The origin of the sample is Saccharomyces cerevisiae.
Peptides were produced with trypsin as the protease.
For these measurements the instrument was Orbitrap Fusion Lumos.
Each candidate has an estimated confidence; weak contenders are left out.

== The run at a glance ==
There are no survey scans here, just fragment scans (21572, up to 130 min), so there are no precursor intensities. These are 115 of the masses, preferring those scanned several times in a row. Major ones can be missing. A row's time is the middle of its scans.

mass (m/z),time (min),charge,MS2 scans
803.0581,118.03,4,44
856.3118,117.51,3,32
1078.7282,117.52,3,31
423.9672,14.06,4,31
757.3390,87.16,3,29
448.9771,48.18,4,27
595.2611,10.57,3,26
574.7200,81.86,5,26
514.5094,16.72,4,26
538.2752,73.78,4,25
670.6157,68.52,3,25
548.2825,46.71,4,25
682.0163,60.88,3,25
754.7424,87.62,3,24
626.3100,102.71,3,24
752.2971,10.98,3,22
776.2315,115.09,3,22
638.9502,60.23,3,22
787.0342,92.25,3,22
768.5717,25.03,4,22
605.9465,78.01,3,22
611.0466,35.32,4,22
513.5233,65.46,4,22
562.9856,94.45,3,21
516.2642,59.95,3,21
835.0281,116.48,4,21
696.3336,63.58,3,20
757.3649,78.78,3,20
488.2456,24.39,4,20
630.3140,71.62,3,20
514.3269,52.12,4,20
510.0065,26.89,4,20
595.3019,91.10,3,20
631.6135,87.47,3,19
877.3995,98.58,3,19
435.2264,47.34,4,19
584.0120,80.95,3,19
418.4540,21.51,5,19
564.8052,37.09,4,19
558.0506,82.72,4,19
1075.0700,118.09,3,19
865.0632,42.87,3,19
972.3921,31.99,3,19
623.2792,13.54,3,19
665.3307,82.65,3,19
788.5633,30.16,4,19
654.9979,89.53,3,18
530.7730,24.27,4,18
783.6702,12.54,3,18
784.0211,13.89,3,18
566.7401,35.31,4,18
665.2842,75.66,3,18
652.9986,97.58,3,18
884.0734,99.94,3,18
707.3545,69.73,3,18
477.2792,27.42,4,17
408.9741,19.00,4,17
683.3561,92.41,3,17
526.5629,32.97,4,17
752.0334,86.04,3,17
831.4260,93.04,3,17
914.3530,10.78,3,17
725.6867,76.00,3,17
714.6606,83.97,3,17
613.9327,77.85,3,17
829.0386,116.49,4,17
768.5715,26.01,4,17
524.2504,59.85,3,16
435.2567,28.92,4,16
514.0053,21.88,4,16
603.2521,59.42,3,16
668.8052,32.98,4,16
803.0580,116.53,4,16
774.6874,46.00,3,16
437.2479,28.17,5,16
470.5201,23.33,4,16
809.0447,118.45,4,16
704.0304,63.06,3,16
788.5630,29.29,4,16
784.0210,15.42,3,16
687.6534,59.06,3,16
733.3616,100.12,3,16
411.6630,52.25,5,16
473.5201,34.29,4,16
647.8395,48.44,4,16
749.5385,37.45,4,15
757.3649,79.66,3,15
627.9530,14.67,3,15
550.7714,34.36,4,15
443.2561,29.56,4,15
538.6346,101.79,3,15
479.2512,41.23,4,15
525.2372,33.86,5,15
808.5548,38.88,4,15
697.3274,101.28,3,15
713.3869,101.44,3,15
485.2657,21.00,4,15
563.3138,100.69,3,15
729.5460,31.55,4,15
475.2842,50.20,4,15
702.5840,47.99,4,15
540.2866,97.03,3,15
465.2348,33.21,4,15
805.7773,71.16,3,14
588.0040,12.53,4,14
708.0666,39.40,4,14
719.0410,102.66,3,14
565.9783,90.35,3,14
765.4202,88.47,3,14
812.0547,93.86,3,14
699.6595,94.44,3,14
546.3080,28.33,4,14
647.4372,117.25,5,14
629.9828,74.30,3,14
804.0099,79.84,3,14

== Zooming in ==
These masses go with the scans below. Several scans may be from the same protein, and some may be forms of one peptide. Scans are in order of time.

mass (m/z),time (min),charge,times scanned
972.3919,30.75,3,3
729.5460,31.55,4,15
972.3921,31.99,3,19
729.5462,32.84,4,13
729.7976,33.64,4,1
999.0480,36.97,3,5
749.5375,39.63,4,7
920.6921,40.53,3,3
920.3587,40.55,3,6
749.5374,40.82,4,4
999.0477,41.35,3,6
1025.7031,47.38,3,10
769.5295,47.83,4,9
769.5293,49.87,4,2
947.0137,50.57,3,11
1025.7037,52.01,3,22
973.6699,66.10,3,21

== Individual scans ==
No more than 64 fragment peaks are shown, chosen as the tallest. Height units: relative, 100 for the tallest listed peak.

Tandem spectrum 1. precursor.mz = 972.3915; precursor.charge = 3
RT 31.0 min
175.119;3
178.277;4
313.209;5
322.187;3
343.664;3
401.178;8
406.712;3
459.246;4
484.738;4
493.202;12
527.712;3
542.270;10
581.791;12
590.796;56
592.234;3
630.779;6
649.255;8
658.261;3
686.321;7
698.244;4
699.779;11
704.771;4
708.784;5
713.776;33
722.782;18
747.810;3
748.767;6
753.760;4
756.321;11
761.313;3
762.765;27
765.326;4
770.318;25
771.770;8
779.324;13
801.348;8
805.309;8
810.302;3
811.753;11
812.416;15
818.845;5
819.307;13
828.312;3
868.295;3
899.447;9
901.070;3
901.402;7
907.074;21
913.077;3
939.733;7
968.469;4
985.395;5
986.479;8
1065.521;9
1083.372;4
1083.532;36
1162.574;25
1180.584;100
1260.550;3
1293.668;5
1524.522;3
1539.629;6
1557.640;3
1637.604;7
Match: RREEDDS[+79.9663]DS[+79.9663]ENELPPSSPQQHFR - firm
Source protein: DNA replication licensing factor MCM2 (MCM2, P29469)
What each peak is: 1180.584 y10 | 590.796 y10++ | 1083.532 y9 | 762.765 b12-H3PO4++ | 1162.574 y10-H2O | 812.416 y6 | 819.307 b13-H3PO4++ | 581.791 y10-H2O++ | 493.202 b8-H3PO4++ | 811.753 b12++ | 542.270 y9++ | 1065.521 y9-H2O | 899.447 y7 | 801.348 b6 | 986.479 y8 | 401.178 b6++ | 686.321 b5 | 1637.604 b13-H3PO4 | 939.733 p-H3PO4+++ | 1293.668 y11 | 313.209 b2 | 985.395 b8-H3PO4 | 698.244 b11-H3PO4++ | 968.469 y8-H2O | 459.246 y3 | 484.738 y8-H2O++ | 1083.372 b8 | 175.119 y1 | 343.664 b5++ | 406.712 y6++ | 868.295 b13++ | 1524.522 b12-H3PO4 | 322.187 y2

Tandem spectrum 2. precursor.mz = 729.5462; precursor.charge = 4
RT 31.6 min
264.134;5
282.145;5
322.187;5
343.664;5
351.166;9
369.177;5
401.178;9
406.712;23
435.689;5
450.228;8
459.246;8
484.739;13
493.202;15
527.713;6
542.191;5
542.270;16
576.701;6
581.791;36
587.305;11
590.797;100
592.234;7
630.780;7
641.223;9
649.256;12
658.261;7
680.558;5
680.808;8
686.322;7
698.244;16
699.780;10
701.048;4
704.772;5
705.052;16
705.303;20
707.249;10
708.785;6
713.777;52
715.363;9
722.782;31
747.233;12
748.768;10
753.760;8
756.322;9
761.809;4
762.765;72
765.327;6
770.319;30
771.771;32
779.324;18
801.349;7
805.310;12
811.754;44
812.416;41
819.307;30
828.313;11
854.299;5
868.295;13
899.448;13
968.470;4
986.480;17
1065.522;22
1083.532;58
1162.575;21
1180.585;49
The same neutral mass as scan 1, in a different charge state. Shared peaks include scan 1's y6, y6++, y7, y8, y9, y9++, y10 and y10++.
Match: RREEDDS[+79.9663]DS[+79.9663]ENELPPSSPQQHFR - firm
Source protein: DNA replication licensing factor MCM2 (MCM2, P29469)
What each peak is: 590.797 y10++ | 762.765 b12-H3PO4++ | 1083.532 y9 | 1180.585 y10 | 811.754 b12++ | 812.416 y6 | 581.791 y10-H2O++ | 819.307 b13-H3PO4++ | 406.712 y6++ | 1065.522 y9-H2O | 1162.575 y10-H2O | 705.303 p-H3PO4++++ iso1 | 986.480 y8 | 698.244 b11-H3PO4++ | 542.270 y9++ | 705.052 p-H3PO4++++ | 493.202 b8-H3PO4++ | 899.448 y7 | 484.739 y8-H2O++ | 868.295 b13++ | 747.233 b11++ | 587.305 y4 | 401.178 b6++ | 641.223 b10-H3PO4++ | 715.363 y5 | 450.228 y7++ | 459.246 y3 | 801.349 b6 | 686.322 b5 | 576.701 b9-H3PO4++ | 542.191 b8++ | 322.187 y2 | 435.689 b7-H3PO4++ | 369.177 int PPSS | 282.145 int PPS | 264.134 int PPS-H2O | 343.664 b5++ | 968.470 y8-H2O

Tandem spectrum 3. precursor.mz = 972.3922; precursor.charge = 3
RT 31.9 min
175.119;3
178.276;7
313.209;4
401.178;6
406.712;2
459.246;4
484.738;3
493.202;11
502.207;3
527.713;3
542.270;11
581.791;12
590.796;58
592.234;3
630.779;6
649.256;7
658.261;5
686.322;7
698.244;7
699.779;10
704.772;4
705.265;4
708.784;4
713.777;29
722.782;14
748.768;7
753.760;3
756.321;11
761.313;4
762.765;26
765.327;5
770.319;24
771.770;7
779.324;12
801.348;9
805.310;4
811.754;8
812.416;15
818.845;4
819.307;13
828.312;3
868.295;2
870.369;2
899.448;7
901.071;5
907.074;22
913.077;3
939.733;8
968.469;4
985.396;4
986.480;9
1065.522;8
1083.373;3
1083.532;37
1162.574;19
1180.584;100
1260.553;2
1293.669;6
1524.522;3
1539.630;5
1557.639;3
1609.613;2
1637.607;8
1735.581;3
The same neutral mass as scan 2, at another charge and at about the same time. Shared peaks include that scan's y6, y6++, y7, y8, y9, y9++, y10 and y10++.
Match: RREEDDS[+79.9663]DS[+79.9663]ENELPPSSPQQHFR - firm
Source protein: DNA replication licensing factor MCM2 (MCM2, P29469)
What each peak is: 1180.584 y10 | 590.796 y10++ | 1083.532 y9 | 762.765 b12-H3PO4++ | 1162.574 y10-H2O | 812.416 y6 | 819.307 b13-H3PO4++ | 581.791 y10-H2O++ | 542.270 y9++ | 493.202 b8-H3PO4++ | 801.348 b6 | 986.480 y8 | 811.754 b12++ | 1065.522 y9-H2O | 1637.607 b13-H3PO4 | 939.733 p-H3PO4+++ | 686.322 b5 | 899.448 y7 | 698.244 b11-H3PO4++ | 1293.669 y11 | 401.178 b6++ | 313.209 b2 | 459.246 y3 | 968.469 y8-H2O | 985.396 b8-H3PO4 | 484.738 y8-H2O++ | 1083.373 b8 | 1735.581 b13 | 175.119 y1 | 1524.522 b12-H3PO4 | 868.295 b13++ | 406.712 y6++ | 870.369 b7-H3PO4

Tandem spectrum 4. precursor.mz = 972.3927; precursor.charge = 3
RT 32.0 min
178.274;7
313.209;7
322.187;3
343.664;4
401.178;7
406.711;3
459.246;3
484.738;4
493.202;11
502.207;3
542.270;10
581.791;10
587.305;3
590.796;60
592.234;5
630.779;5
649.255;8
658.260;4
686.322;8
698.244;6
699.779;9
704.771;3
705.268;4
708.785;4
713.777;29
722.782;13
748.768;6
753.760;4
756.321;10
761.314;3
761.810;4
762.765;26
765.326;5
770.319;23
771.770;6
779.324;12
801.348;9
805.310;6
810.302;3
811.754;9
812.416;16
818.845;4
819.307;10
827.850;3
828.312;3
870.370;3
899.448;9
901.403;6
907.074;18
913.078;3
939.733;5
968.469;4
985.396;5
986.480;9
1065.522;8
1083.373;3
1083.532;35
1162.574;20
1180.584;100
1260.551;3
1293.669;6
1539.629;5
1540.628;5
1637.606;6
Same neutral mass as scan 2, in a different charge state and at about the same time. Shared peaks include that scan's y6, y6++, y7, y8, y9, y9++, y10 and y10++.
Match: RREEDDS[+79.9663]DS[+79.9663]ENELPPSSPQQHFR - good or RREEDDS[+79.9663]DSENELPPS[+79.9663]SPQQHFR - speculative
Source protein: DNA replication licensing factor MCM2 (MCM2, P29469)
What each peak is under the best match: 1180.584 y10 | 590.796 y10++ | 1083.532 y9 | 762.765 b12-H3PO4++ | 1162.574 y10-H2O | 812.416 y6 | 493.202 b8-H3PO4++ | 819.307 b13-H3PO4++ | 542.270 y9++ | 581.791 y10-H2O++ | 801.348 b6 | 986.480 y8 | 811.754 b12++ | 899.448 y7 | 1065.522 y9-H2O | 686.322 b5 | 401.178 b6++ | 313.209 b2 | 1637.606 b13-H3PO4 | 1293.669 y11 | 698.244 b11-H3PO4++ | 939.733 p-H3PO4+++ | 985.396 b8-H3PO4 | 968.469 y8-H2O | 343.664 b5++ | 484.738 y8-H2O++ | 1083.373 b8 | 459.246 y3 | 587.305 y4 | 870.370 b7-H3PO4 | 406.711 y6++ | 322.187 y2

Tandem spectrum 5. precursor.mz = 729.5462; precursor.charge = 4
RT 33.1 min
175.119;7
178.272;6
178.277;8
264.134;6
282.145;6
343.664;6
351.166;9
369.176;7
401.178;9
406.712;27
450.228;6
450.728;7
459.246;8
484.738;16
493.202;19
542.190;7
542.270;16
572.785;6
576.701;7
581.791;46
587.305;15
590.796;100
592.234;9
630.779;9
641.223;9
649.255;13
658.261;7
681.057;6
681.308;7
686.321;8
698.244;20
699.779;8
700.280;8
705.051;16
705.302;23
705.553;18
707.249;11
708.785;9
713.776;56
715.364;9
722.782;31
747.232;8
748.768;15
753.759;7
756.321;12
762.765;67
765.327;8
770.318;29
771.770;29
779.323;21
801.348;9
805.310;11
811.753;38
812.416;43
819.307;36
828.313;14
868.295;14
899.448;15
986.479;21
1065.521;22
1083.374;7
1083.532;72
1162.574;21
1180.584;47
Same precursor as scan 2, but 2 min later. Recurring here: scan 2's y6++, y7, y7++, y8, y9, y9++, y10 and y10++.
Match: RREEDDS[+79.9663]DS[+79.9663]ENELPPSSPQQHFR - firm
Source protein: DNA replication licensing factor MCM2 (MCM2, P29469)
What each peak is: 590.796 y10++ | 1083.532 y9 | 762.765 b12-H3PO4++ | 1180.584 y10 | 581.791 y10-H2O++ | 812.416 y6 | 811.753 b12++ | 819.307 b13-H3PO4++ | 406.712 y6++ | 705.302 p-H3PO4++++ iso1 | 1065.521 y9-H2O | 1162.574 y10-H2O | 986.479 y8 | 698.244 b11-H3PO4++ | 493.202 b8-H3PO4++ | 705.553 p-H3PO4++++ iso2 | 484.738 y8-H2O++ | 542.270 y9++ | 705.051 p-H3PO4++++ | 587.305 y4 | 899.448 y7 | 868.295 b13++ | 401.178 b6++ | 801.348 b6 | 641.223 b10-H3PO4++ | 715.364 y5 | 747.232 b11++ | 459.246 y3 | 686.321 b5 | 175.119 y1 | 542.190 b8++ | 576.701 b9-H3PO4++ | 450.728 y7++ iso1 | 1083.374 b8 | 369.176 int PPSS | 282.145 int PPS | 450.228 y7++ | 264.134 int PPS-H2O | 343.664 b5++

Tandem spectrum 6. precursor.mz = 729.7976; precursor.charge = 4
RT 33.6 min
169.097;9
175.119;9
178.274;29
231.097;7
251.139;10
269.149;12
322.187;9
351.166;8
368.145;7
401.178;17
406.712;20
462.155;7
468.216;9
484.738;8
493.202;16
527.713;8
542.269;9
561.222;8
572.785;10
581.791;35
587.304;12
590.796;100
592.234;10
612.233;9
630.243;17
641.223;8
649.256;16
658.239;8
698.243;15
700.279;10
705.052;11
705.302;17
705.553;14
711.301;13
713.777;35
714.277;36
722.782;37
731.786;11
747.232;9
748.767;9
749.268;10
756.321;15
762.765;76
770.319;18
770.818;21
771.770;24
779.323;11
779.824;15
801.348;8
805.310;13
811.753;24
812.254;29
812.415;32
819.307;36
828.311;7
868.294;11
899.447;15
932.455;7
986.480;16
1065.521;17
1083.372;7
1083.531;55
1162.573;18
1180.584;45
Match: RREEDDS[+79.9663]DS[+79.9663]ENELPPSSPQQHFR via the M+1 peak - firm
Source protein: DNA replication licensing factor MCM2 (MCM2, P29469)
What each peak is: 590.796 y10++ | 762.765 b12-H3PO4++ | 1083.531 y9 | 1180.584 y10 | 819.307 b13-H3PO4++ | 581.791 y10-H2O++ | 812.415 y6 | 812.254 b12++ iso1 | 811.753 b12++ | 406.712 y6++ | 1162.573 y10-H2O | 1065.521 y9-H2O | 705.302 p-H3PO4++++ iso1 | 401.178 b6++ | 493.202 b8-H3PO4++ | 986.480 y8 | 698.243 b11-H3PO4++ | 899.447 y7 | 705.553 p-H3PO4++++ iso2 | 587.304 y4 | 868.294 b13++ | 705.052 p-H3PO4++++ | 322.187 y2 | 542.269 y9++ | 175.119 y1 | 747.232 b11++ | 641.223 b10-H3PO4++ | 801.348 b6 | 484.738 y8-H2O++ | 1083.372 b8

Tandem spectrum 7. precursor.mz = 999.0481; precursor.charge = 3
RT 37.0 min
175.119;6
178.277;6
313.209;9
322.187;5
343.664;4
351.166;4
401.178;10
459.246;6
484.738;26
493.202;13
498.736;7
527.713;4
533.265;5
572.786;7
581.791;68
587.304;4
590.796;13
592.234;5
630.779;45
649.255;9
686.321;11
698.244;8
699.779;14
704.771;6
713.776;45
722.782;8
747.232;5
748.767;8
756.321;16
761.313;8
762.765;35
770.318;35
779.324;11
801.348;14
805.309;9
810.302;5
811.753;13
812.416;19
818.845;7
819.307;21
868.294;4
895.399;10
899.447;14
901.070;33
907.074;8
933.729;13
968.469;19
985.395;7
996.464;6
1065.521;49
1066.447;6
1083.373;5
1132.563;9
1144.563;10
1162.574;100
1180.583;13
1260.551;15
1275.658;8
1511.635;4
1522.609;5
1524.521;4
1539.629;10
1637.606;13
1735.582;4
Against scan 4, this peptide measures about 79.97 Da heavier. Shared peaks include that scan's b6++, b8, b12++, y2, y3, y4, y6 and y7. Moved by the same mass, divided by the ion's charge: scan 4's y8 to 1066.447, y10 to 1260.551, y10++ to 630.779.
Match: RREEDDS[+79.9663]DS[+79.9663]ENELPPS[+79.9663]SPQQHFR - good or RREEDDS[+79.9663]DS[+79.9663]ENELPPSS[+79.9663]PQQHFR - speculative
Source protein: DNA replication licensing factor MCM2 (MCM2, P29469)
What each peak is under the best match: 1162.574 y10-H3PO4 | 581.791 y10-H3PO4++ | 1065.521 y9-H3PO4 | 630.779 y10++ | 762.765 b12-H3PO4++ | 484.738 y8-H3PO4++ | 819.307 b13-H3PO4++ | 812.416 y6 | 968.469 y8-H3PO4 | 1260.551 y10 | 801.348 b6 | 899.447 y7 | 493.202 b8-H3PO4++ | 1637.606 b13-H3PO4 | 811.753 b12++ | 686.321 b5 | 401.178 b6++ | 313.209 b2 | 1275.658 y11-H3PO4 | 698.244 b11-H3PO4++ | 985.395 b8-H3PO4 | 1066.447 y8 | 459.246 y3 | 175.119 y1 | 533.265 y9-H3PO4++ | 1083.373 b8 | 747.232 b11++ | 322.187 y2 | 343.664 b5++ | 1735.582 b13 | 587.304 y4 | 1524.521 b12-H3PO4 | 868.294 b13++

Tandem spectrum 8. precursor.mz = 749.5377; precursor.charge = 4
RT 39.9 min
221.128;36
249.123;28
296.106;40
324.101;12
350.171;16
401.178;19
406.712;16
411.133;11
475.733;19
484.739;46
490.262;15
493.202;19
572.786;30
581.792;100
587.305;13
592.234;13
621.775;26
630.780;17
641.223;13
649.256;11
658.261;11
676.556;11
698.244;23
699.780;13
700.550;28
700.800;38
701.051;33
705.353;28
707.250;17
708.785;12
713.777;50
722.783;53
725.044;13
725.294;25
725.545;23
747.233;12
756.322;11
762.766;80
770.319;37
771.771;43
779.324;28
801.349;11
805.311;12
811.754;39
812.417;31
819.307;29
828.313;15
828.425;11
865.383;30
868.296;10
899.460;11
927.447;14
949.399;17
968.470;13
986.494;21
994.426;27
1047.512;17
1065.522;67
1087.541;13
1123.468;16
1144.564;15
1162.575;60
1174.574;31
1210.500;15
Same neutral mass as scan 7, at another charge, but 3 min later. Recurring here: scan 7's b6, b6++, b11++, b12++, b13++, y4, y6 and y10++.
Match: RREEDDS[+79.9663]DS[+79.9663]ENELPPS[+79.9663]SPQQHFR - tentative or RREEDDS[+79.9663]DS[+79.9663]ENELPPSS[+79.9663]PQQHFR - tentative
Source protein: DNA replication licensing factor MCM2 (MCM2, P29469)
What each peak is under the best match: 581.792 y10-H3PO4++ | 762.766 b12-H3PO4++ | 1065.522 y9-H3PO4 | 1162.575 y10-H3PO4 | 484.739 y8-H3PO4++ | 811.754 b12++ | 812.417 y6 | 819.307 b13-H3PO4++ | 621.775 y10-H2O++ | 725.294 p-H3PO4++++ iso1 | 698.244 b11-H3PO4++ | 725.545 p-H3PO4++++ iso2 | 493.202 b8-H3PO4++ | 401.178 b6++ | 630.780 y10++ | 406.712 y6++ | 968.470 y8-H3PO4 | 587.305 y4 | 725.044 p-H3PO4++++ | 641.223 b10-H3PO4++ | 747.233 b11++ | 801.349 b6 | 868.296 b13++

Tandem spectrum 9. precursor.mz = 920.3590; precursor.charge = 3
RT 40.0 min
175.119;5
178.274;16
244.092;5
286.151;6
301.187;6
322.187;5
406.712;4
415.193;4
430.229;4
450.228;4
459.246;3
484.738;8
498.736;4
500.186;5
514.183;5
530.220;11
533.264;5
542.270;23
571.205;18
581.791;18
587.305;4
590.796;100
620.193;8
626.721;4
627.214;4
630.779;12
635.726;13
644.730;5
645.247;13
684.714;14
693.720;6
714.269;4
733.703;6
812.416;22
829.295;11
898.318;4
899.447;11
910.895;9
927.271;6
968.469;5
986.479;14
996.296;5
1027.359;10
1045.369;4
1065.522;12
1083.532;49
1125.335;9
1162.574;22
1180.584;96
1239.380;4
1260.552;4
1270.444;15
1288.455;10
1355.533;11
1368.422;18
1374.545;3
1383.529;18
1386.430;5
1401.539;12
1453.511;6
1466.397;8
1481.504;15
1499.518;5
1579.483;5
Against scan 1, this peptide measures about 156.10 Da lighter. The peaks in common include scan 1's y6, y6++, y7, y8, y9, y9++, y10 and y10++. Shifted by that mass, divided by the ion's charge: scan 1's b5 to 530.220 (b4 here), b6 to 645.247 (b5 here), b8 to 927.271 (b7 here), b12++ to 733.703 (b11++ here).
Match: REEDDS[+79.9663]DS[+79.9663]ENELPPSSPQQHFR - firm
Source protein: DNA replication licensing factor MCM2 (MCM2, P29469)
What each peak is: 590.796 y10++ | 1180.584 y10 | 1083.532 y9 | 542.270 y9++ | 1162.574 y10-H2O | 812.416 y6 | 1368.422 b11-H3PO4 | 581.791 y10-H2O++ | 1481.504 b12-H3PO4 | 684.714 b11-H3PO4++ | 986.479 y8 | 645.247 b5 | 1065.522 y9-H2O | 829.295 b7-H3PO4 | 530.220 b4 | 899.447 y7 | 1125.335 b9-H3PO4 | 620.193 b10-H3PO4++ | 1466.397 b11 | 484.738 y8-H2O++ | 927.271 b7 | 286.151 b2 | 733.703 b11++ | 244.092 int EN | 322.187 y2 | 968.469 y8-H2O | 533.264 y9-H2O++ | 1579.483 b12 | 996.296 b8-H3PO4 | 175.119 y1 | 714.269 b6-H3PO4 | 450.228 y7++ | 415.193 b3 | 406.712 y6++ | 587.305 y4 | 1239.380 b10-H3PO4 | 459.246 y3

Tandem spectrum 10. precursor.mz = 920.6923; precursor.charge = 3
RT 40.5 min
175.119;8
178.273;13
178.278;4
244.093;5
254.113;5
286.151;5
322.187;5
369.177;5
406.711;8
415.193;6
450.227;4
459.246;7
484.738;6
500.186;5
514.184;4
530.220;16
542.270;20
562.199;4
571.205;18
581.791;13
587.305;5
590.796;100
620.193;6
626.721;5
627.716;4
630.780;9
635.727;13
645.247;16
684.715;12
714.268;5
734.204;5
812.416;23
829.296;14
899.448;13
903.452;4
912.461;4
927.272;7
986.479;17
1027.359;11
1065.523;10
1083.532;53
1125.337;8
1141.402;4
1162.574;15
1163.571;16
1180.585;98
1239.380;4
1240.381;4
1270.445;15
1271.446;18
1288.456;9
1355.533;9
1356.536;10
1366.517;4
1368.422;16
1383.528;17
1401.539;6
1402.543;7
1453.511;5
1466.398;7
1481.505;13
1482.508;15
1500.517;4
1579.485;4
Match: REEDDS[+79.9663]DS[+79.9663]ENELPPSSPQQHFR via the M+1 peak - firm
Source protein: DNA replication licensing factor MCM2 (MCM2, P29469)
What each peak is: 590.796 y10++ | 1180.585 y10 | 1083.532 y9 | 812.416 y6 | 542.270 y9++ | 986.479 y8 | 645.247 b5 | 1163.571 y10-H2O iso1 | 1368.422 b11-H3PO4 | 530.220 b4 | 1162.574 y10-H2O | 1482.508 b12-H3PO4 iso1 | 829.296 b7-H3PO4 | 1481.505 b12-H3PO4 | 899.448 y7 | 581.791 y10-H2O++ | 684.715 b11-H3PO4++ | 1065.523 y9-H2O | 406.711 y6++ | 175.119 y1 | 1125.337 b9-H3PO4 | 459.246 y3 | 927.272 b7 | 1466.398 b11 | 620.193 b10-H3PO4++ | 415.193 b3 | 484.738 y8-H2O++ | 714.268 b6-H3PO4 | 587.305 y4 | 322.187 y2 | 286.151 b2 | 369.177 int PPSS | 244.093 int EN | 1240.381 b10-H3PO4 iso1 | 1239.380 b10-H3PO4 | 450.227 y7++ | 1579.485 b12

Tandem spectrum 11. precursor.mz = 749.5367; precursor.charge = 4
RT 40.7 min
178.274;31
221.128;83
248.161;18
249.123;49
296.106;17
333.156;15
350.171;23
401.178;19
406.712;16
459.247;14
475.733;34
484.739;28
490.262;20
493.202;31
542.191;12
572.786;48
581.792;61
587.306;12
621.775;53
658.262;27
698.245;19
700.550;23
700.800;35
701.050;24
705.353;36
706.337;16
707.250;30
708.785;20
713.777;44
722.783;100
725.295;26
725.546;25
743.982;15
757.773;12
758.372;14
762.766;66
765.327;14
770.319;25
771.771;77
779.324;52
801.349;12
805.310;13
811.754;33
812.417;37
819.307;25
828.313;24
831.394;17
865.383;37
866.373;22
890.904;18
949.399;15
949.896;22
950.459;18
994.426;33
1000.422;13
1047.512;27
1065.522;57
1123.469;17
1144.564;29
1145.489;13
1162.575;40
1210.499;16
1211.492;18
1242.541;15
The same neutral mass as scan 7, at another charge, but 4 min later. A modification may sit on another residue here, which would move the fragments between the two sites. The peaks in common include scan 7's b6, b6++, y3, y4 and y6.
Match: RREEDDS[+79.9663]DSENELPPS[+79.9663]S[+79.9663]PQQHFR - good
Source protein: DNA replication licensing factor MCM2 (MCM2, P29469)
What each peak is: 722.783 b12-H3PO4++ | 771.771 b12++ | 762.766 b12-H2O++ | 621.775 y10-H3PO4++ | 779.324 b13-H3PO4++ | 812.417 y6 | 493.202 b8-H3PO4++ | 707.250 b11++ | 658.262 b11-H3PO4++ | 819.307 b13-H2O++ | 828.313 b13++ | 698.245 b11-H2O++ | 401.178 b6++ | 406.712 y6++ | 1242.541 y10-H3PO4 | 459.247 y3 | 1145.489 y9-H3PO4 | 542.191 b8++ | 587.306 y4 | 801.349 b6

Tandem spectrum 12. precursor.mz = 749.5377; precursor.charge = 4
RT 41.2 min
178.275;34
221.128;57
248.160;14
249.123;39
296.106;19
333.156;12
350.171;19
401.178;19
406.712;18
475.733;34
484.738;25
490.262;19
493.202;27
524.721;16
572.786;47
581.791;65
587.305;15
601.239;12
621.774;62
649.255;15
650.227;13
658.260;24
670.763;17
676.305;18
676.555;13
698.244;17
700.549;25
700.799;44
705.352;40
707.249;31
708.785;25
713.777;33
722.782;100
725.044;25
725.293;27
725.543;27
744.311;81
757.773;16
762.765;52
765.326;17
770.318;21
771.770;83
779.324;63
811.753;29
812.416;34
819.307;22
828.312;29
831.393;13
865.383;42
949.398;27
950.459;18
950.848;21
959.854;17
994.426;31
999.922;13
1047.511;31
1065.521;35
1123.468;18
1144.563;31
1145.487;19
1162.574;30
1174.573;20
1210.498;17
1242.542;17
The same neutral mass as scan 7, in a different charge state, but 4 min later. A modification may sit on another residue here, which would move the fragments between the two sites. Recurring here: scan 7's b6++, y4 and y6.
Match: RREEDDS[+79.9663]DSENELPPS[+79.9663]S[+79.9663]PQQHFR - fair or RREEDDSDS[+79.9663]ENELPPS[+79.9663]S[+79.9663]PQQHFR - speculative
Source protein: DNA replication licensing factor MCM2 (MCM2, P29469)
What each peak is under the best match: 722.782 b12-H3PO4++ | 771.770 b12++ | 779.324 b13-H3PO4++ | 621.774 y10-H3PO4++ | 762.765 b12-H2O++ | 812.416 y6 | 707.249 b11++ | 828.312 b13++ | 493.202 b8-H3PO4++ | 725.293 p-H3PO4++++ iso1 | 725.543 p-H3PO4++++ iso2 | 725.044 p-H3PO4++++ | 658.260 b11-H3PO4++ | 819.307 b13-H2O++ | 401.178 b6++ | 1145.487 y9-H3PO4 | 406.712 y6++ | 1242.542 y10-H3PO4 | 670.763 y10++ | 698.244 b11-H2O++ | 524.721 y8-H3PO4++ | 587.305 y4 | 650.227 b10++ | 601.239 b10-H3PO4++

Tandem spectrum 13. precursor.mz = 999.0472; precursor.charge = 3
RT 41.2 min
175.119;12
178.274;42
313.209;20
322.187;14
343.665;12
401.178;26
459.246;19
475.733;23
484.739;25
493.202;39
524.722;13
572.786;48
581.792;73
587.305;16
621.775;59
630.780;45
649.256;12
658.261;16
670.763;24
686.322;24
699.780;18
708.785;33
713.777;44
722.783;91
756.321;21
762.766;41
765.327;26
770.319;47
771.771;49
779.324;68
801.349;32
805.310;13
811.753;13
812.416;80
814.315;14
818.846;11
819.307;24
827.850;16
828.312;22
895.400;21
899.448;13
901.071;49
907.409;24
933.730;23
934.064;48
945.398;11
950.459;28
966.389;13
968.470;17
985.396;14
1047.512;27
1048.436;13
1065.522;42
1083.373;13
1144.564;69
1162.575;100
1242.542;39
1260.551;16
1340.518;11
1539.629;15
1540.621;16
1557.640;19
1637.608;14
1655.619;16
Same neutral mass as scan 11, in a different charge state. Shared peaks include that scan's b6, b6++, b12++, b13++, y3, y4 and y6.
Match: RREEDDS[+79.9663]DSENELPPS[+79.9663]S[+79.9663]PQQHFR - firm
Source protein: DNA replication licensing factor MCM2 (MCM2, P29469)
What each peak is: 722.783 b12-H3PO4++ | 812.416 y6 | 779.324 b13-H3PO4++ | 621.775 y10-H3PO4++ | 771.771 b12++ | 762.766 b12-H2O++ | 493.202 b8-H3PO4++ | 1242.542 y10-H3PO4 | 801.349 b6 | 401.178 b6++ | 686.322 b5 | 819.307 b13-H2O++ | 670.763 y10++ | 828.312 b13++ | 313.209 b2 | 459.246 y3 | 1557.640 b13-H3PO4 | 827.850 b14-H3PO4++ | 587.305 y4 | 658.261 b11-H3PO4++ | 1655.619 b13 | 985.396 b8-H3PO4 | 1637.608 b13-H2O | 322.187 y2 | 966.389 p-H3PO4+++ | 1048.436 y8-H3PO4 | 1083.373 b8 | 524.722 y8-H3PO4++ | 175.119 y1 | 343.665 b5++ | 1340.518 y10

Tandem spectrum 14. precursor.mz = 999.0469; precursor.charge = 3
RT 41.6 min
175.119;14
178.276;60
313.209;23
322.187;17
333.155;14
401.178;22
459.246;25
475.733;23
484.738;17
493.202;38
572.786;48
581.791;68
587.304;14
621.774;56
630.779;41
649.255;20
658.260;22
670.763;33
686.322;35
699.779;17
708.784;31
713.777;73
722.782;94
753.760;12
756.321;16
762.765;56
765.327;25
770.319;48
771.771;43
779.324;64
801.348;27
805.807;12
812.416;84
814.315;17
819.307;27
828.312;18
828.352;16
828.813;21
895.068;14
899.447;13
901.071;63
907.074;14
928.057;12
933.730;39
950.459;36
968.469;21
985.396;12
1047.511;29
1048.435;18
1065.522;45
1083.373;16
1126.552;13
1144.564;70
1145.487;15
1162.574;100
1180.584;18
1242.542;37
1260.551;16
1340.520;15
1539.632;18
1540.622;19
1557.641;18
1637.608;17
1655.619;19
Same precursor as scan 13 and at about the same time. The peaks in common include that scan's b13++, y1, y2, y3, y4, y6, y10 and y10++.
Match: RREEDDS[+79.9663]DSENELPPS[+79.9663]S[+79.9663]PQQHFR - firm
Source protein: DNA replication licensing factor MCM2 (MCM2, P29469)
What each peak is: 722.782 b12-H3PO4++ | 812.416 y6 | 779.324 b13-H3PO4++ | 621.774 y10-H3PO4++ | 762.765 b12-H2O++ | 771.771 b12++ | 493.202 b8-H3PO4++ | 1242.542 y10-H3PO4 | 686.322 b5 | 670.763 y10++ | 801.348 b6 | 819.307 b13-H2O++ | 459.246 y3 | 313.209 b2 | 401.178 b6++ | 658.260 b11-H3PO4++ | 828.813 b13++ iso1 | 1655.619 b13 | 828.312 b13++ | 1557.641 b13-H3PO4 | 1048.435 y8-H3PO4 | 322.187 y2 | 1637.608 b13-H2O | 1083.373 b8 | 1145.487 y9-H3PO4 | 1340.520 y10 | 175.119 y1 | 587.304 y4 | 985.396 b8-H3PO4

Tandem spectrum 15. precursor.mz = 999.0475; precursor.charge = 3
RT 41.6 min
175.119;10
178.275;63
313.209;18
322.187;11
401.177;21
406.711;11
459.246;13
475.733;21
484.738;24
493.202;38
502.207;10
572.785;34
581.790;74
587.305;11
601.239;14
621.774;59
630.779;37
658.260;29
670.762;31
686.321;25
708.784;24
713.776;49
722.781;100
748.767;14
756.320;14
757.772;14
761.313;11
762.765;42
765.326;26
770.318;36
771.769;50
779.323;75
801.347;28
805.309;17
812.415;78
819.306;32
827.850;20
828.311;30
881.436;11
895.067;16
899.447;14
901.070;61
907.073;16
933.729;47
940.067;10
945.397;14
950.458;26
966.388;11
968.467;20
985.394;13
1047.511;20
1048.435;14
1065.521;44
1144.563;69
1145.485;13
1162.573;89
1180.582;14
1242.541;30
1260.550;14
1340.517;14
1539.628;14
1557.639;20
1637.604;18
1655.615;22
The same precursor as scan 13 and at about the same time. Shared peaks include that scan's b13++, y1, y2, y3, y4, y6, y10 and y10++.
Match: RREEDDS[+79.9663]DSENELPPS[+79.9663]S[+79.9663]PQQHFR - good or RREEDDSDS[+79.9663]ENELPPS[+79.9663]S[+79.9663]PQQHFR - speculative
Source protein: DNA replication licensing factor MCM2 (MCM2, P29469)
What each peak is under the best match: 722.781 b12-H3PO4++ | 812.415 y6 | 779.323 b13-H3PO4++ | 621.774 y10-H3PO4++ | 771.769 b12++ | 762.765 b12-H2O++ | 493.202 b8-H3PO4++ | 819.306 b13-H2O++ | 670.762 y10++ | 1242.541 y10-H3PO4 | 828.311 b13++ | 658.260 b11-H3PO4++ | 801.347 b6 | 686.321 b5 | 1655.615 b13 | 401.177 b6++ | 1557.639 b13-H3PO4 | 827.850 b14-H3PO4++ | 313.209 b2 | 1637.604 b13-H2O | 1340.517 y10 | 1048.435 y8-H3PO4 | 601.239 b10-H3PO4++ | 985.394 b8-H3PO4 | 459.246 y3 | 1145.485 y9-H3PO4 | 406.711 y6++ | 966.388 p-H3PO4+++ | 881.436 y7-H3PO4 | 587.305 y4 | 322.187 y2 | 175.119 y1

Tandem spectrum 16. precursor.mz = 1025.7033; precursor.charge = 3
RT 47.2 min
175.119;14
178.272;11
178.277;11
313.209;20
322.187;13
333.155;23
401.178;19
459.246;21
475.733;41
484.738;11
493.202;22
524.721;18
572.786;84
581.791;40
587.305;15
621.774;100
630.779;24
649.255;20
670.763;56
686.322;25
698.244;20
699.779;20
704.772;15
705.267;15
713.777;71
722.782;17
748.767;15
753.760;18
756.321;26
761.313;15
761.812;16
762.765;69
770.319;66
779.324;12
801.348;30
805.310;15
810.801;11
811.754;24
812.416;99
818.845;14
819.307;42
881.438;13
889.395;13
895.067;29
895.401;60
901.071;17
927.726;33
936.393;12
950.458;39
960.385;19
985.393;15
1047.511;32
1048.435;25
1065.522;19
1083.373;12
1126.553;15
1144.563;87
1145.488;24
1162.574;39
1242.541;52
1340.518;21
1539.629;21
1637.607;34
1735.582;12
Relative to scan 7, the neutral mass is about 79.97 Da heavier. Recurring here: that scan's b8, b12++, b13, y1, y2, y3, y4 and y6. Shifted by that mass, divided by the ion's charge: scan 7's y10 to 1340.518, y10++ to 670.763.
Match: RREEDDS[+79.9663]DS[+79.9663]ENELPPS[+79.9663]S[+79.9663]PQQHFR - firm
Source protein: DNA replication licensing factor MCM2 (MCM2, P29469)
What each peak is: 621.774 y10-H3PO4++ | 812.416 y6 | 762.765 b12-H3PO4++ | 670.763 y10++ | 1242.541 y10-H3PO4 | 819.307 b13-H3PO4++ | 1637.607 b13-H3PO4 | 801.348 b6 | 1048.435 y8-H3PO4 | 686.322 b5 | 811.754 b12++ | 1145.488 y9-H3PO4 | 493.202 b8-H3PO4++ | 459.246 y3 | 1340.518 y10 | 698.244 b11-H3PO4++ | 313.209 b2 | 401.178 b6++ | 524.721 y8-H3PO4++ | 985.393 b8-H3PO4 | 587.305 y4 | 175.119 y1 | 322.187 y2 | 881.438 y7-H3PO4 | 1083.373 b8 | 1735.582 b13

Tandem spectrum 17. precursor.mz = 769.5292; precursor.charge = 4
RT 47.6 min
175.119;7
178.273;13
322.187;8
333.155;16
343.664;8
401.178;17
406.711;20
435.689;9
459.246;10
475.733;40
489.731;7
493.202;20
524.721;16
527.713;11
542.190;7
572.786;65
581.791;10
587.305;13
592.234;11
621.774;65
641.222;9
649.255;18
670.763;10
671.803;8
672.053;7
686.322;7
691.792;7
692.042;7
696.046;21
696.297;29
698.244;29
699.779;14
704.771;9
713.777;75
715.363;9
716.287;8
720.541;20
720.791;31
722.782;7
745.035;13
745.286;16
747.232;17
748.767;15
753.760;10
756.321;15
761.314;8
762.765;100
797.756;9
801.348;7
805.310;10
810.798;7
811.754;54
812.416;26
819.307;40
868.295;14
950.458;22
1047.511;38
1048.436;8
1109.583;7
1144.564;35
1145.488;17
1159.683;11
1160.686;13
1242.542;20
The same neutral mass as scan 16, at another charge and at about the same time. Recurring here: that scan's b6++, b12++, y1, y2, y3, y4, y6 and y10++.
Match: RREEDDS[+79.9663]DS[+79.9663]ENELPPS[+79.9663]S[+79.9663]PQQHFR - firm
Source protein: DNA replication licensing factor MCM2 (MCM2, P29469)
What each peak is: 762.765 b12-H3PO4++ | 621.774 y10-H3PO4++ | 811.754 b12++ | 819.307 b13-H3PO4++ | 698.244 b11-H3PO4++ | 812.416 y6 | 493.202 b8-H3PO4++ | 406.711 y6++ | 1242.542 y10-H3PO4 | 1145.488 y9-H3PO4 | 747.232 b11++ | 401.178 b6++ | 745.286 p-H3PO4++++ iso1 | 524.721 y8-H3PO4++ | 868.295 b13++ | 745.035 p-H3PO4++++ | 587.305 y4 | 459.246 y3 | 670.763 y10++ | 435.689 b7-H3PO4++ | 641.222 b10-H3PO4++ | 715.363 y5 | 1048.436 y8-H3PO4 | 343.664 b5++ | 322.187 y2 | 175.119 y1 | 801.348 b6 | 686.322 b5 | 542.190 b8++

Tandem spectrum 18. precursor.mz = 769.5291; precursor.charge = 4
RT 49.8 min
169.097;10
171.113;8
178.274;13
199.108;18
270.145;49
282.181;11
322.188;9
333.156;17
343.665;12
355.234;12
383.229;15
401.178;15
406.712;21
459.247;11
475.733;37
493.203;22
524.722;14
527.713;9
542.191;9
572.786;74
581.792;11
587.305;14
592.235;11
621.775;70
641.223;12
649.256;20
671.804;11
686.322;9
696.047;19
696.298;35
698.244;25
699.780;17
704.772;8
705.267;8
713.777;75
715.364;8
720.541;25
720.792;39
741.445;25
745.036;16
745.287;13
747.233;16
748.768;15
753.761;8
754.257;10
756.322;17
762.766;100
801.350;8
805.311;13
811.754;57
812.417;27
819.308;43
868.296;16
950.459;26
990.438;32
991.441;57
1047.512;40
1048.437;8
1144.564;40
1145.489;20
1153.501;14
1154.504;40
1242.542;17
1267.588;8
Same precursor as scan 17, but 2 min later. Recurring here: that scan's b12++, b13++, y2, y3, y4, y5, y6 and y6++.
Match: RREEDDS[+79.9663]DS[+79.9663]ENELPPS[+79.9663]S[+79.9663]PQQHFR - firm
Source protein: DNA replication licensing factor MCM2 (MCM2, P29469)
What each peak is: 762.766 b12-H3PO4++ | 621.775 y10-H3PO4++ | 811.754 b12++ | 819.308 b13-H3PO4++ | 812.417 y6 | 698.244 b11-H3PO4++ | 493.203 b8-H3PO4++ | 406.712 y6++ | 1145.489 y9-H3PO4 | 1242.542 y10-H3PO4 | 868.296 b13++ | 745.036 p-H3PO4++++ | 747.233 b11++ | 401.178 b6++ | 587.305 y4 | 524.722 y8-H3PO4++ | 745.287 p-H3PO4++++ iso1 | 343.665 b5++ | 641.223 b10-H3PO4++ | 459.247 y3 | 542.191 b8++ | 686.322 b5 | 322.188 y2 | 715.364 y5 | 1048.437 y8-H3PO4 | 801.350 b6

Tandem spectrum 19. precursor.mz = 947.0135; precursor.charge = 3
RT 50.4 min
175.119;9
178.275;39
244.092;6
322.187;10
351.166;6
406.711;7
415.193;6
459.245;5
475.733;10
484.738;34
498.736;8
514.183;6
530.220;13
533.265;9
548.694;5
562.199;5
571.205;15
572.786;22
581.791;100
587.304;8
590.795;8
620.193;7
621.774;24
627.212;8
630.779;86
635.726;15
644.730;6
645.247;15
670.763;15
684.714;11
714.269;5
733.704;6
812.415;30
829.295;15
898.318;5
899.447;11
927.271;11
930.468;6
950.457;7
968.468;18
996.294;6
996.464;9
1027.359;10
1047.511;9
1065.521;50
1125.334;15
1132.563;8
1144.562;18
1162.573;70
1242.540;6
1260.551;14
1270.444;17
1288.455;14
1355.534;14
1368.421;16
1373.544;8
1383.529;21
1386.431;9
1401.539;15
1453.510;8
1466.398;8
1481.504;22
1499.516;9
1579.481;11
Against scan 9, this peptide measures about 79.96 Da heavier. Recurring here: that scan's b12, y1, y2, y3, y4, y6, y6++ and y7. Shifted by that mass, divided by the ion's charge: scan 9's y10 to 1260.551, y10++ to 630.779.
Match: REEDDS[+79.9663]DS[+79.9663]ENELPPS[+79.9663]SPQQHFR - good or REEDDS[+79.9663]DS[+79.9663]ENELPPSS[+79.9663]PQQHFR - speculative
Source protein: DNA replication licensing factor MCM2 (MCM2, P29469)
What each peak is under the best match: 581.791 y10-H3PO4++ | 630.779 y10++ | 1162.573 y10-H3PO4 | 1065.521 y9-H3PO4 | 484.738 y8-H3PO4++ | 812.415 y6 | 621.774 y10-H2O++ | 1481.504 b12-H3PO4 | 968.468 y8-H3PO4 | 1368.421 b11-H3PO4 | 645.247 b5 | 1125.334 b9-H3PO4 | 829.295 b7-H3PO4 | 1260.551 y10 | 530.220 b4 | 684.714 b11-H3PO4++ | 899.447 y7 | 927.271 b7 | 1579.481 b12 | 322.187 y2 | 533.265 y9-H3PO4++ | 175.119 y1 | 1466.398 b11 | 587.304 y4 | 620.193 b10-H3PO4++ | 406.711 y6++ | 415.193 b3 | 733.704 b11++ | 1242.540 y10-H2O | 244.092 int EN | 996.294 b8-H3PO4 | 714.269 b6-H3PO4 | 459.245 y3

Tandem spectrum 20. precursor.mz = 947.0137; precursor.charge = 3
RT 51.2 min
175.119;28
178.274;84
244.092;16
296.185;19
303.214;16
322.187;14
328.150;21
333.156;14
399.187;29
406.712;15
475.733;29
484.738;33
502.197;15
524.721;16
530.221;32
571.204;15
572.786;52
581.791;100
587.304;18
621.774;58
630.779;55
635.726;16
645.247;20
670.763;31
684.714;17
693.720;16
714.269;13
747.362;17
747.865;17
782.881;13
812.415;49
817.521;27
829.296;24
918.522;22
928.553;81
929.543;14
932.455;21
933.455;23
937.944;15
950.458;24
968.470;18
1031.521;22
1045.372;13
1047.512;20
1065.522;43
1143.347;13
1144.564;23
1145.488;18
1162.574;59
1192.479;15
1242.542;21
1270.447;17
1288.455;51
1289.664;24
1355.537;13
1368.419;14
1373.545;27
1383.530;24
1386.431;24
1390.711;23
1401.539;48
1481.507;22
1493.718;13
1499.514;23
Same precursor as scan 19. A modification may sit on another residue here, which would move the fragments between the two sites. Shared peaks include that scan's b4, b5, y1, y2, y4, y6 and y6++.
Match: REEDDS[+79.9663]DSENELPPS[+79.9663]S[+79.9663]PQQHFR - good
Source protein: DNA replication licensing factor MCM2 (MCM2, P29469)
What each peak is: 621.774 y10-H3PO4++ | 1288.455 b11-H3PO4 | 812.415 y6 | 1401.539 b12-H3PO4 | 530.221 b4 | 670.763 y10++ | 175.119 y1 | 829.296 b7-H3PO4 | 1386.431 b11 | 1499.514 b12 | 1481.507 b12-H2O | 1242.542 y10-H3PO4 | 645.247 b5 | 1145.488 y9-H3PO4 | 587.304 y4 | 684.714 b11-H2O++ | 524.721 y8-H3PO4++ | 693.720 b11++ | 406.712 y6++ | 1368.419 b11-H2O | 322.187 y2 | 1045.372 b9-H3PO4 | 714.269 b6-H3PO4 | 1143.347 b9

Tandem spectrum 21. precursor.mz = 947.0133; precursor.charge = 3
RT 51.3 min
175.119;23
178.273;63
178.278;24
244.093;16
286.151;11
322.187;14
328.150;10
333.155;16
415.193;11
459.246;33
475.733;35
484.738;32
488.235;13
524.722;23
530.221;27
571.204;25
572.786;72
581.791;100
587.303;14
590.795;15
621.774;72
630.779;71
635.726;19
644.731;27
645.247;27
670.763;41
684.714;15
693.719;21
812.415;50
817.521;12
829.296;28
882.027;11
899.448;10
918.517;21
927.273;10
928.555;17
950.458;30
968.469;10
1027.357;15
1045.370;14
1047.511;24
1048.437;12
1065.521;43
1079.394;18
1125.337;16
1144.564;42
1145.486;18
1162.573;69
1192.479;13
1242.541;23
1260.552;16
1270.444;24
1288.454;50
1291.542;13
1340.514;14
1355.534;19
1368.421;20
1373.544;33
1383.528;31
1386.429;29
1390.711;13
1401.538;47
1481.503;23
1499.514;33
The same precursor as scan 19. A modification may sit on another residue here, which would move the fragments between the two sites. Shared peaks include scan 19's b4, b5, b7, y1, y2, y3, y4 and y6.
Match: REEDDS[+79.9663]DSENELPPS[+79.9663]S[+79.9663]PQQHFR - good
Source protein: DNA replication licensing factor MCM2 (MCM2, P29469)
What each peak is: 621.774 y10-H3PO4++ | 812.415 y6 | 1288.454 b11-H3PO4 | 1401.538 b12-H3PO4 | 670.763 y10++ | 459.246 y3 | 1499.514 b12 | 1386.429 b11 | 829.296 b7-H3PO4 | 644.731 b11-H3PO4++ | 645.247 b5 | 530.221 b4 | 1242.541 y10-H3PO4 | 1481.503 b12-H2O | 175.119 y1 | 524.722 y8-H3PO4++ | 693.719 b11++ | 1368.421 b11-H2O | 1145.486 y9-H3PO4 | 1125.337 b9-H2O | 244.093 int EN | 684.714 b11-H2O++ | 587.303 y4 | 322.187 y2 | 1045.370 b9-H3PO4 | 1340.514 y10 | 1048.437 y8-H3PO4 | 286.151 b2 | 415.193 b3 | 927.273 b7

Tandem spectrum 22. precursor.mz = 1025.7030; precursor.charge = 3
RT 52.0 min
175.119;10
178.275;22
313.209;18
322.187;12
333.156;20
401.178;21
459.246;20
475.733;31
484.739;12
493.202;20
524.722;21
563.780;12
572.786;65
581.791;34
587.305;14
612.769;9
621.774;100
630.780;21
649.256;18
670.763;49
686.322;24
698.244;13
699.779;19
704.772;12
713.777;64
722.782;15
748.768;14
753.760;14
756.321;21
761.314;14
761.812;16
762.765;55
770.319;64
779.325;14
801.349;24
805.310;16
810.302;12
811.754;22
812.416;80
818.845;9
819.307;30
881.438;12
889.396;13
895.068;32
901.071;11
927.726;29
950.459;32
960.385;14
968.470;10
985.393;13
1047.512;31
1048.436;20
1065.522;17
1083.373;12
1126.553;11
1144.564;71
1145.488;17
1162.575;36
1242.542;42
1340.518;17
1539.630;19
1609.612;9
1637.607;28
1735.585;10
The same neutral mass as scan 18, at another charge, but 2 min later. Shared peaks include that scan's b5, b6, b6++, b12++, y2, y3, y4 and y6.
Match: RREEDDS[+79.9663]DS[+79.9663]ENELPPS[+79.9663]S[+79.9663]PQQHFR - firm
Source protein: DNA replication licensing factor MCM2 (MCM2, P29469)
What each peak is: 621.774 y10-H3PO4++ | 812.416 y6 | 762.765 b12-H3PO4++ | 670.763 y10++ | 1242.542 y10-H3PO4 | 819.307 b13-H3PO4++ | 1637.607 b13-H3PO4 | 801.349 b6 | 686.322 b5 | 811.754 b12++ | 401.178 b6++ | 524.722 y8-H3PO4++ | 493.202 b8-H3PO4++ | 459.246 y3 | 1048.436 y8-H3PO4 | 313.209 b2 | 1340.518 y10 | 1145.488 y9-H3PO4 | 587.305 y4 | 985.393 b8-H3PO4 | 698.244 b11-H3PO4++ | 1083.373 b8 | 881.438 y7-H3PO4 | 322.187 y2 | 175.119 y1 | 1735.585 b13

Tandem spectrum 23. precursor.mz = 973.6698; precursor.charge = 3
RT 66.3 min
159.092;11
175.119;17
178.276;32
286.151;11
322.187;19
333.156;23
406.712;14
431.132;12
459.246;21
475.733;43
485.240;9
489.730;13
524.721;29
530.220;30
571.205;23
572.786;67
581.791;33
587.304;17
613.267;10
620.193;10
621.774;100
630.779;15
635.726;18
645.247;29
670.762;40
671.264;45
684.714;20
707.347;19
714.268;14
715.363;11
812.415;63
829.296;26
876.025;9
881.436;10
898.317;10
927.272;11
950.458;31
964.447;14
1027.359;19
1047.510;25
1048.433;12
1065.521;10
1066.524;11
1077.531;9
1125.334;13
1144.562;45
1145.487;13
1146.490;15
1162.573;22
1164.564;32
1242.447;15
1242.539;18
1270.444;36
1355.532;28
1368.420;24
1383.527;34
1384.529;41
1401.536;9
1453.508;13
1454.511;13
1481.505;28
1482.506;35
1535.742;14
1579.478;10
Against scan 20, the neutral mass is about 79.97 Da heavier. Recurring here: that scan's b4, b5, y1, y2, y4, y6, y6++ and y10++. Shifted by that mass: scan 20's b12 to 1579.478.
Match: REEDDS[+79.9663]DS[+79.9663]ENELPPS[+79.9663]S[+79.9663]PQQHFR - firm
Source protein: DNA replication licensing factor MCM2 (MCM2, P29469)
What each peak is: 621.774 y10-H3PO4++ | 812.415 y6 | 671.264 y10++ iso1 | 670.762 y10++ | 1482.506 b12-H3PO4 iso1 | 530.220 b4 | 645.247 b5 | 524.721 y8-H3PO4++ | 1481.505 b12-H3PO4 | 829.296 b7-H3PO4 | 1368.420 b11-H3PO4 | 459.246 y3 | 684.714 b11-H3PO4++ | 322.187 y2 | 1242.539 y10-H3PO4 | 587.304 y4 | 175.119 y1 | 1146.490 y9-H3PO4 iso1 | 406.712 y6++ | 714.268 b6-H3PO4 | 1125.334 b9-H3PO4 | 1145.487 y9-H3PO4 | 1048.433 y8-H3PO4 | 715.363 y5 | 286.151 b2 | 927.272 b7 | 620.193 b10-H3PO4++ | 1579.478 b12 | 881.436 y7-H3PO4

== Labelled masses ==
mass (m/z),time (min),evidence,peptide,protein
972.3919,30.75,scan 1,RREEDDS[+79.9663]DS[+79.9663]ENELPPSSPQQHFR,MCM2
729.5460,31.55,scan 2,RREEDDS[+79.9663]DS[+79.9663]ENELPPSSPQQHFR,MCM2
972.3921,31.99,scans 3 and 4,RREEDDS[+79.9663]DS[+79.9663]ENELPPSSPQQHFR,MCM2
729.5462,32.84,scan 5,RREEDDS[+79.9663]DS[+79.9663]ENELPPSSPQQHFR,MCM2
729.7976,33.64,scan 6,RREEDDS[+79.9663]DS[+79.9663]ENELPPSSPQQHFR via the M+1 peak,MCM2
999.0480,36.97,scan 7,RREEDDS[+79.9663]DS[+79.9663]ENELPPS[+79.9663]SPQQHFR (site uncertain),MCM2
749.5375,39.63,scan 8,RREEDDS[+79.9663]DS[+79.9663]ENELPPS[+79.9663]SPQQHFR (site uncertain),MCM2
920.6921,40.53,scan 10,REEDDS[+79.9663]DS[+79.9663]ENELPPSSPQQHFR via the M+1 peak,MCM2
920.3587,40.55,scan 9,REEDDS[+79.9663]DS[+79.9663]ENELPPSSPQQHFR,MCM2
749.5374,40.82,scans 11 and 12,RREEDDS[+79.9663]DSENELPPS[+79.9663]S[+79.9663]PQQHFR,MCM2
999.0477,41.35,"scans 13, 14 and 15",RREEDDS[+79.9663]DSENELPPS[+79.9663]S[+79.9663]PQQHFR,MCM2
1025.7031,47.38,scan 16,RREEDDS[+79.9663]DS[+79.9663]ENELPPS[+79.9663]S[+79.9663]PQQHFR,MCM2
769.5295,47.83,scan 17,RREEDDS[+79.9663]DS[+79.9663]ENELPPS[+79.9663]S[+79.9663]PQQHFR,MCM2
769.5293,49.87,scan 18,RREEDDS[+79.9663]DS[+79.9663]ENELPPS[+79.9663]S[+79.9663]PQQHFR,MCM2
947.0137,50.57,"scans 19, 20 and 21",REEDDS[+79.9663]DSENELPPS[+79.9663]S[+79.9663]PQQHFR,MCM2
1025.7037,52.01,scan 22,RREEDDS[+79.9663]DS[+79.9663]ENELPPS[+79.9663]S[+79.9663]PQQHFR,MCM2
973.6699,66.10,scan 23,REEDDS[+79.9663]DS[+79.9663]ENELPPS[+79.9663]S[+79.9663]PQQHFR,MCM2

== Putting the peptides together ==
- Scans 1, 2, 3, 4, 5, 6, 7, 8, 9, 10, 11, 12, 13, 14, 15, 16, 17, 18, 19, 20, 21, 22 and 23: 2 peptides of DNA replication licensing factor MCM2 (MCM2, P29469). These scans cover residues 8-30 of its 868 residues.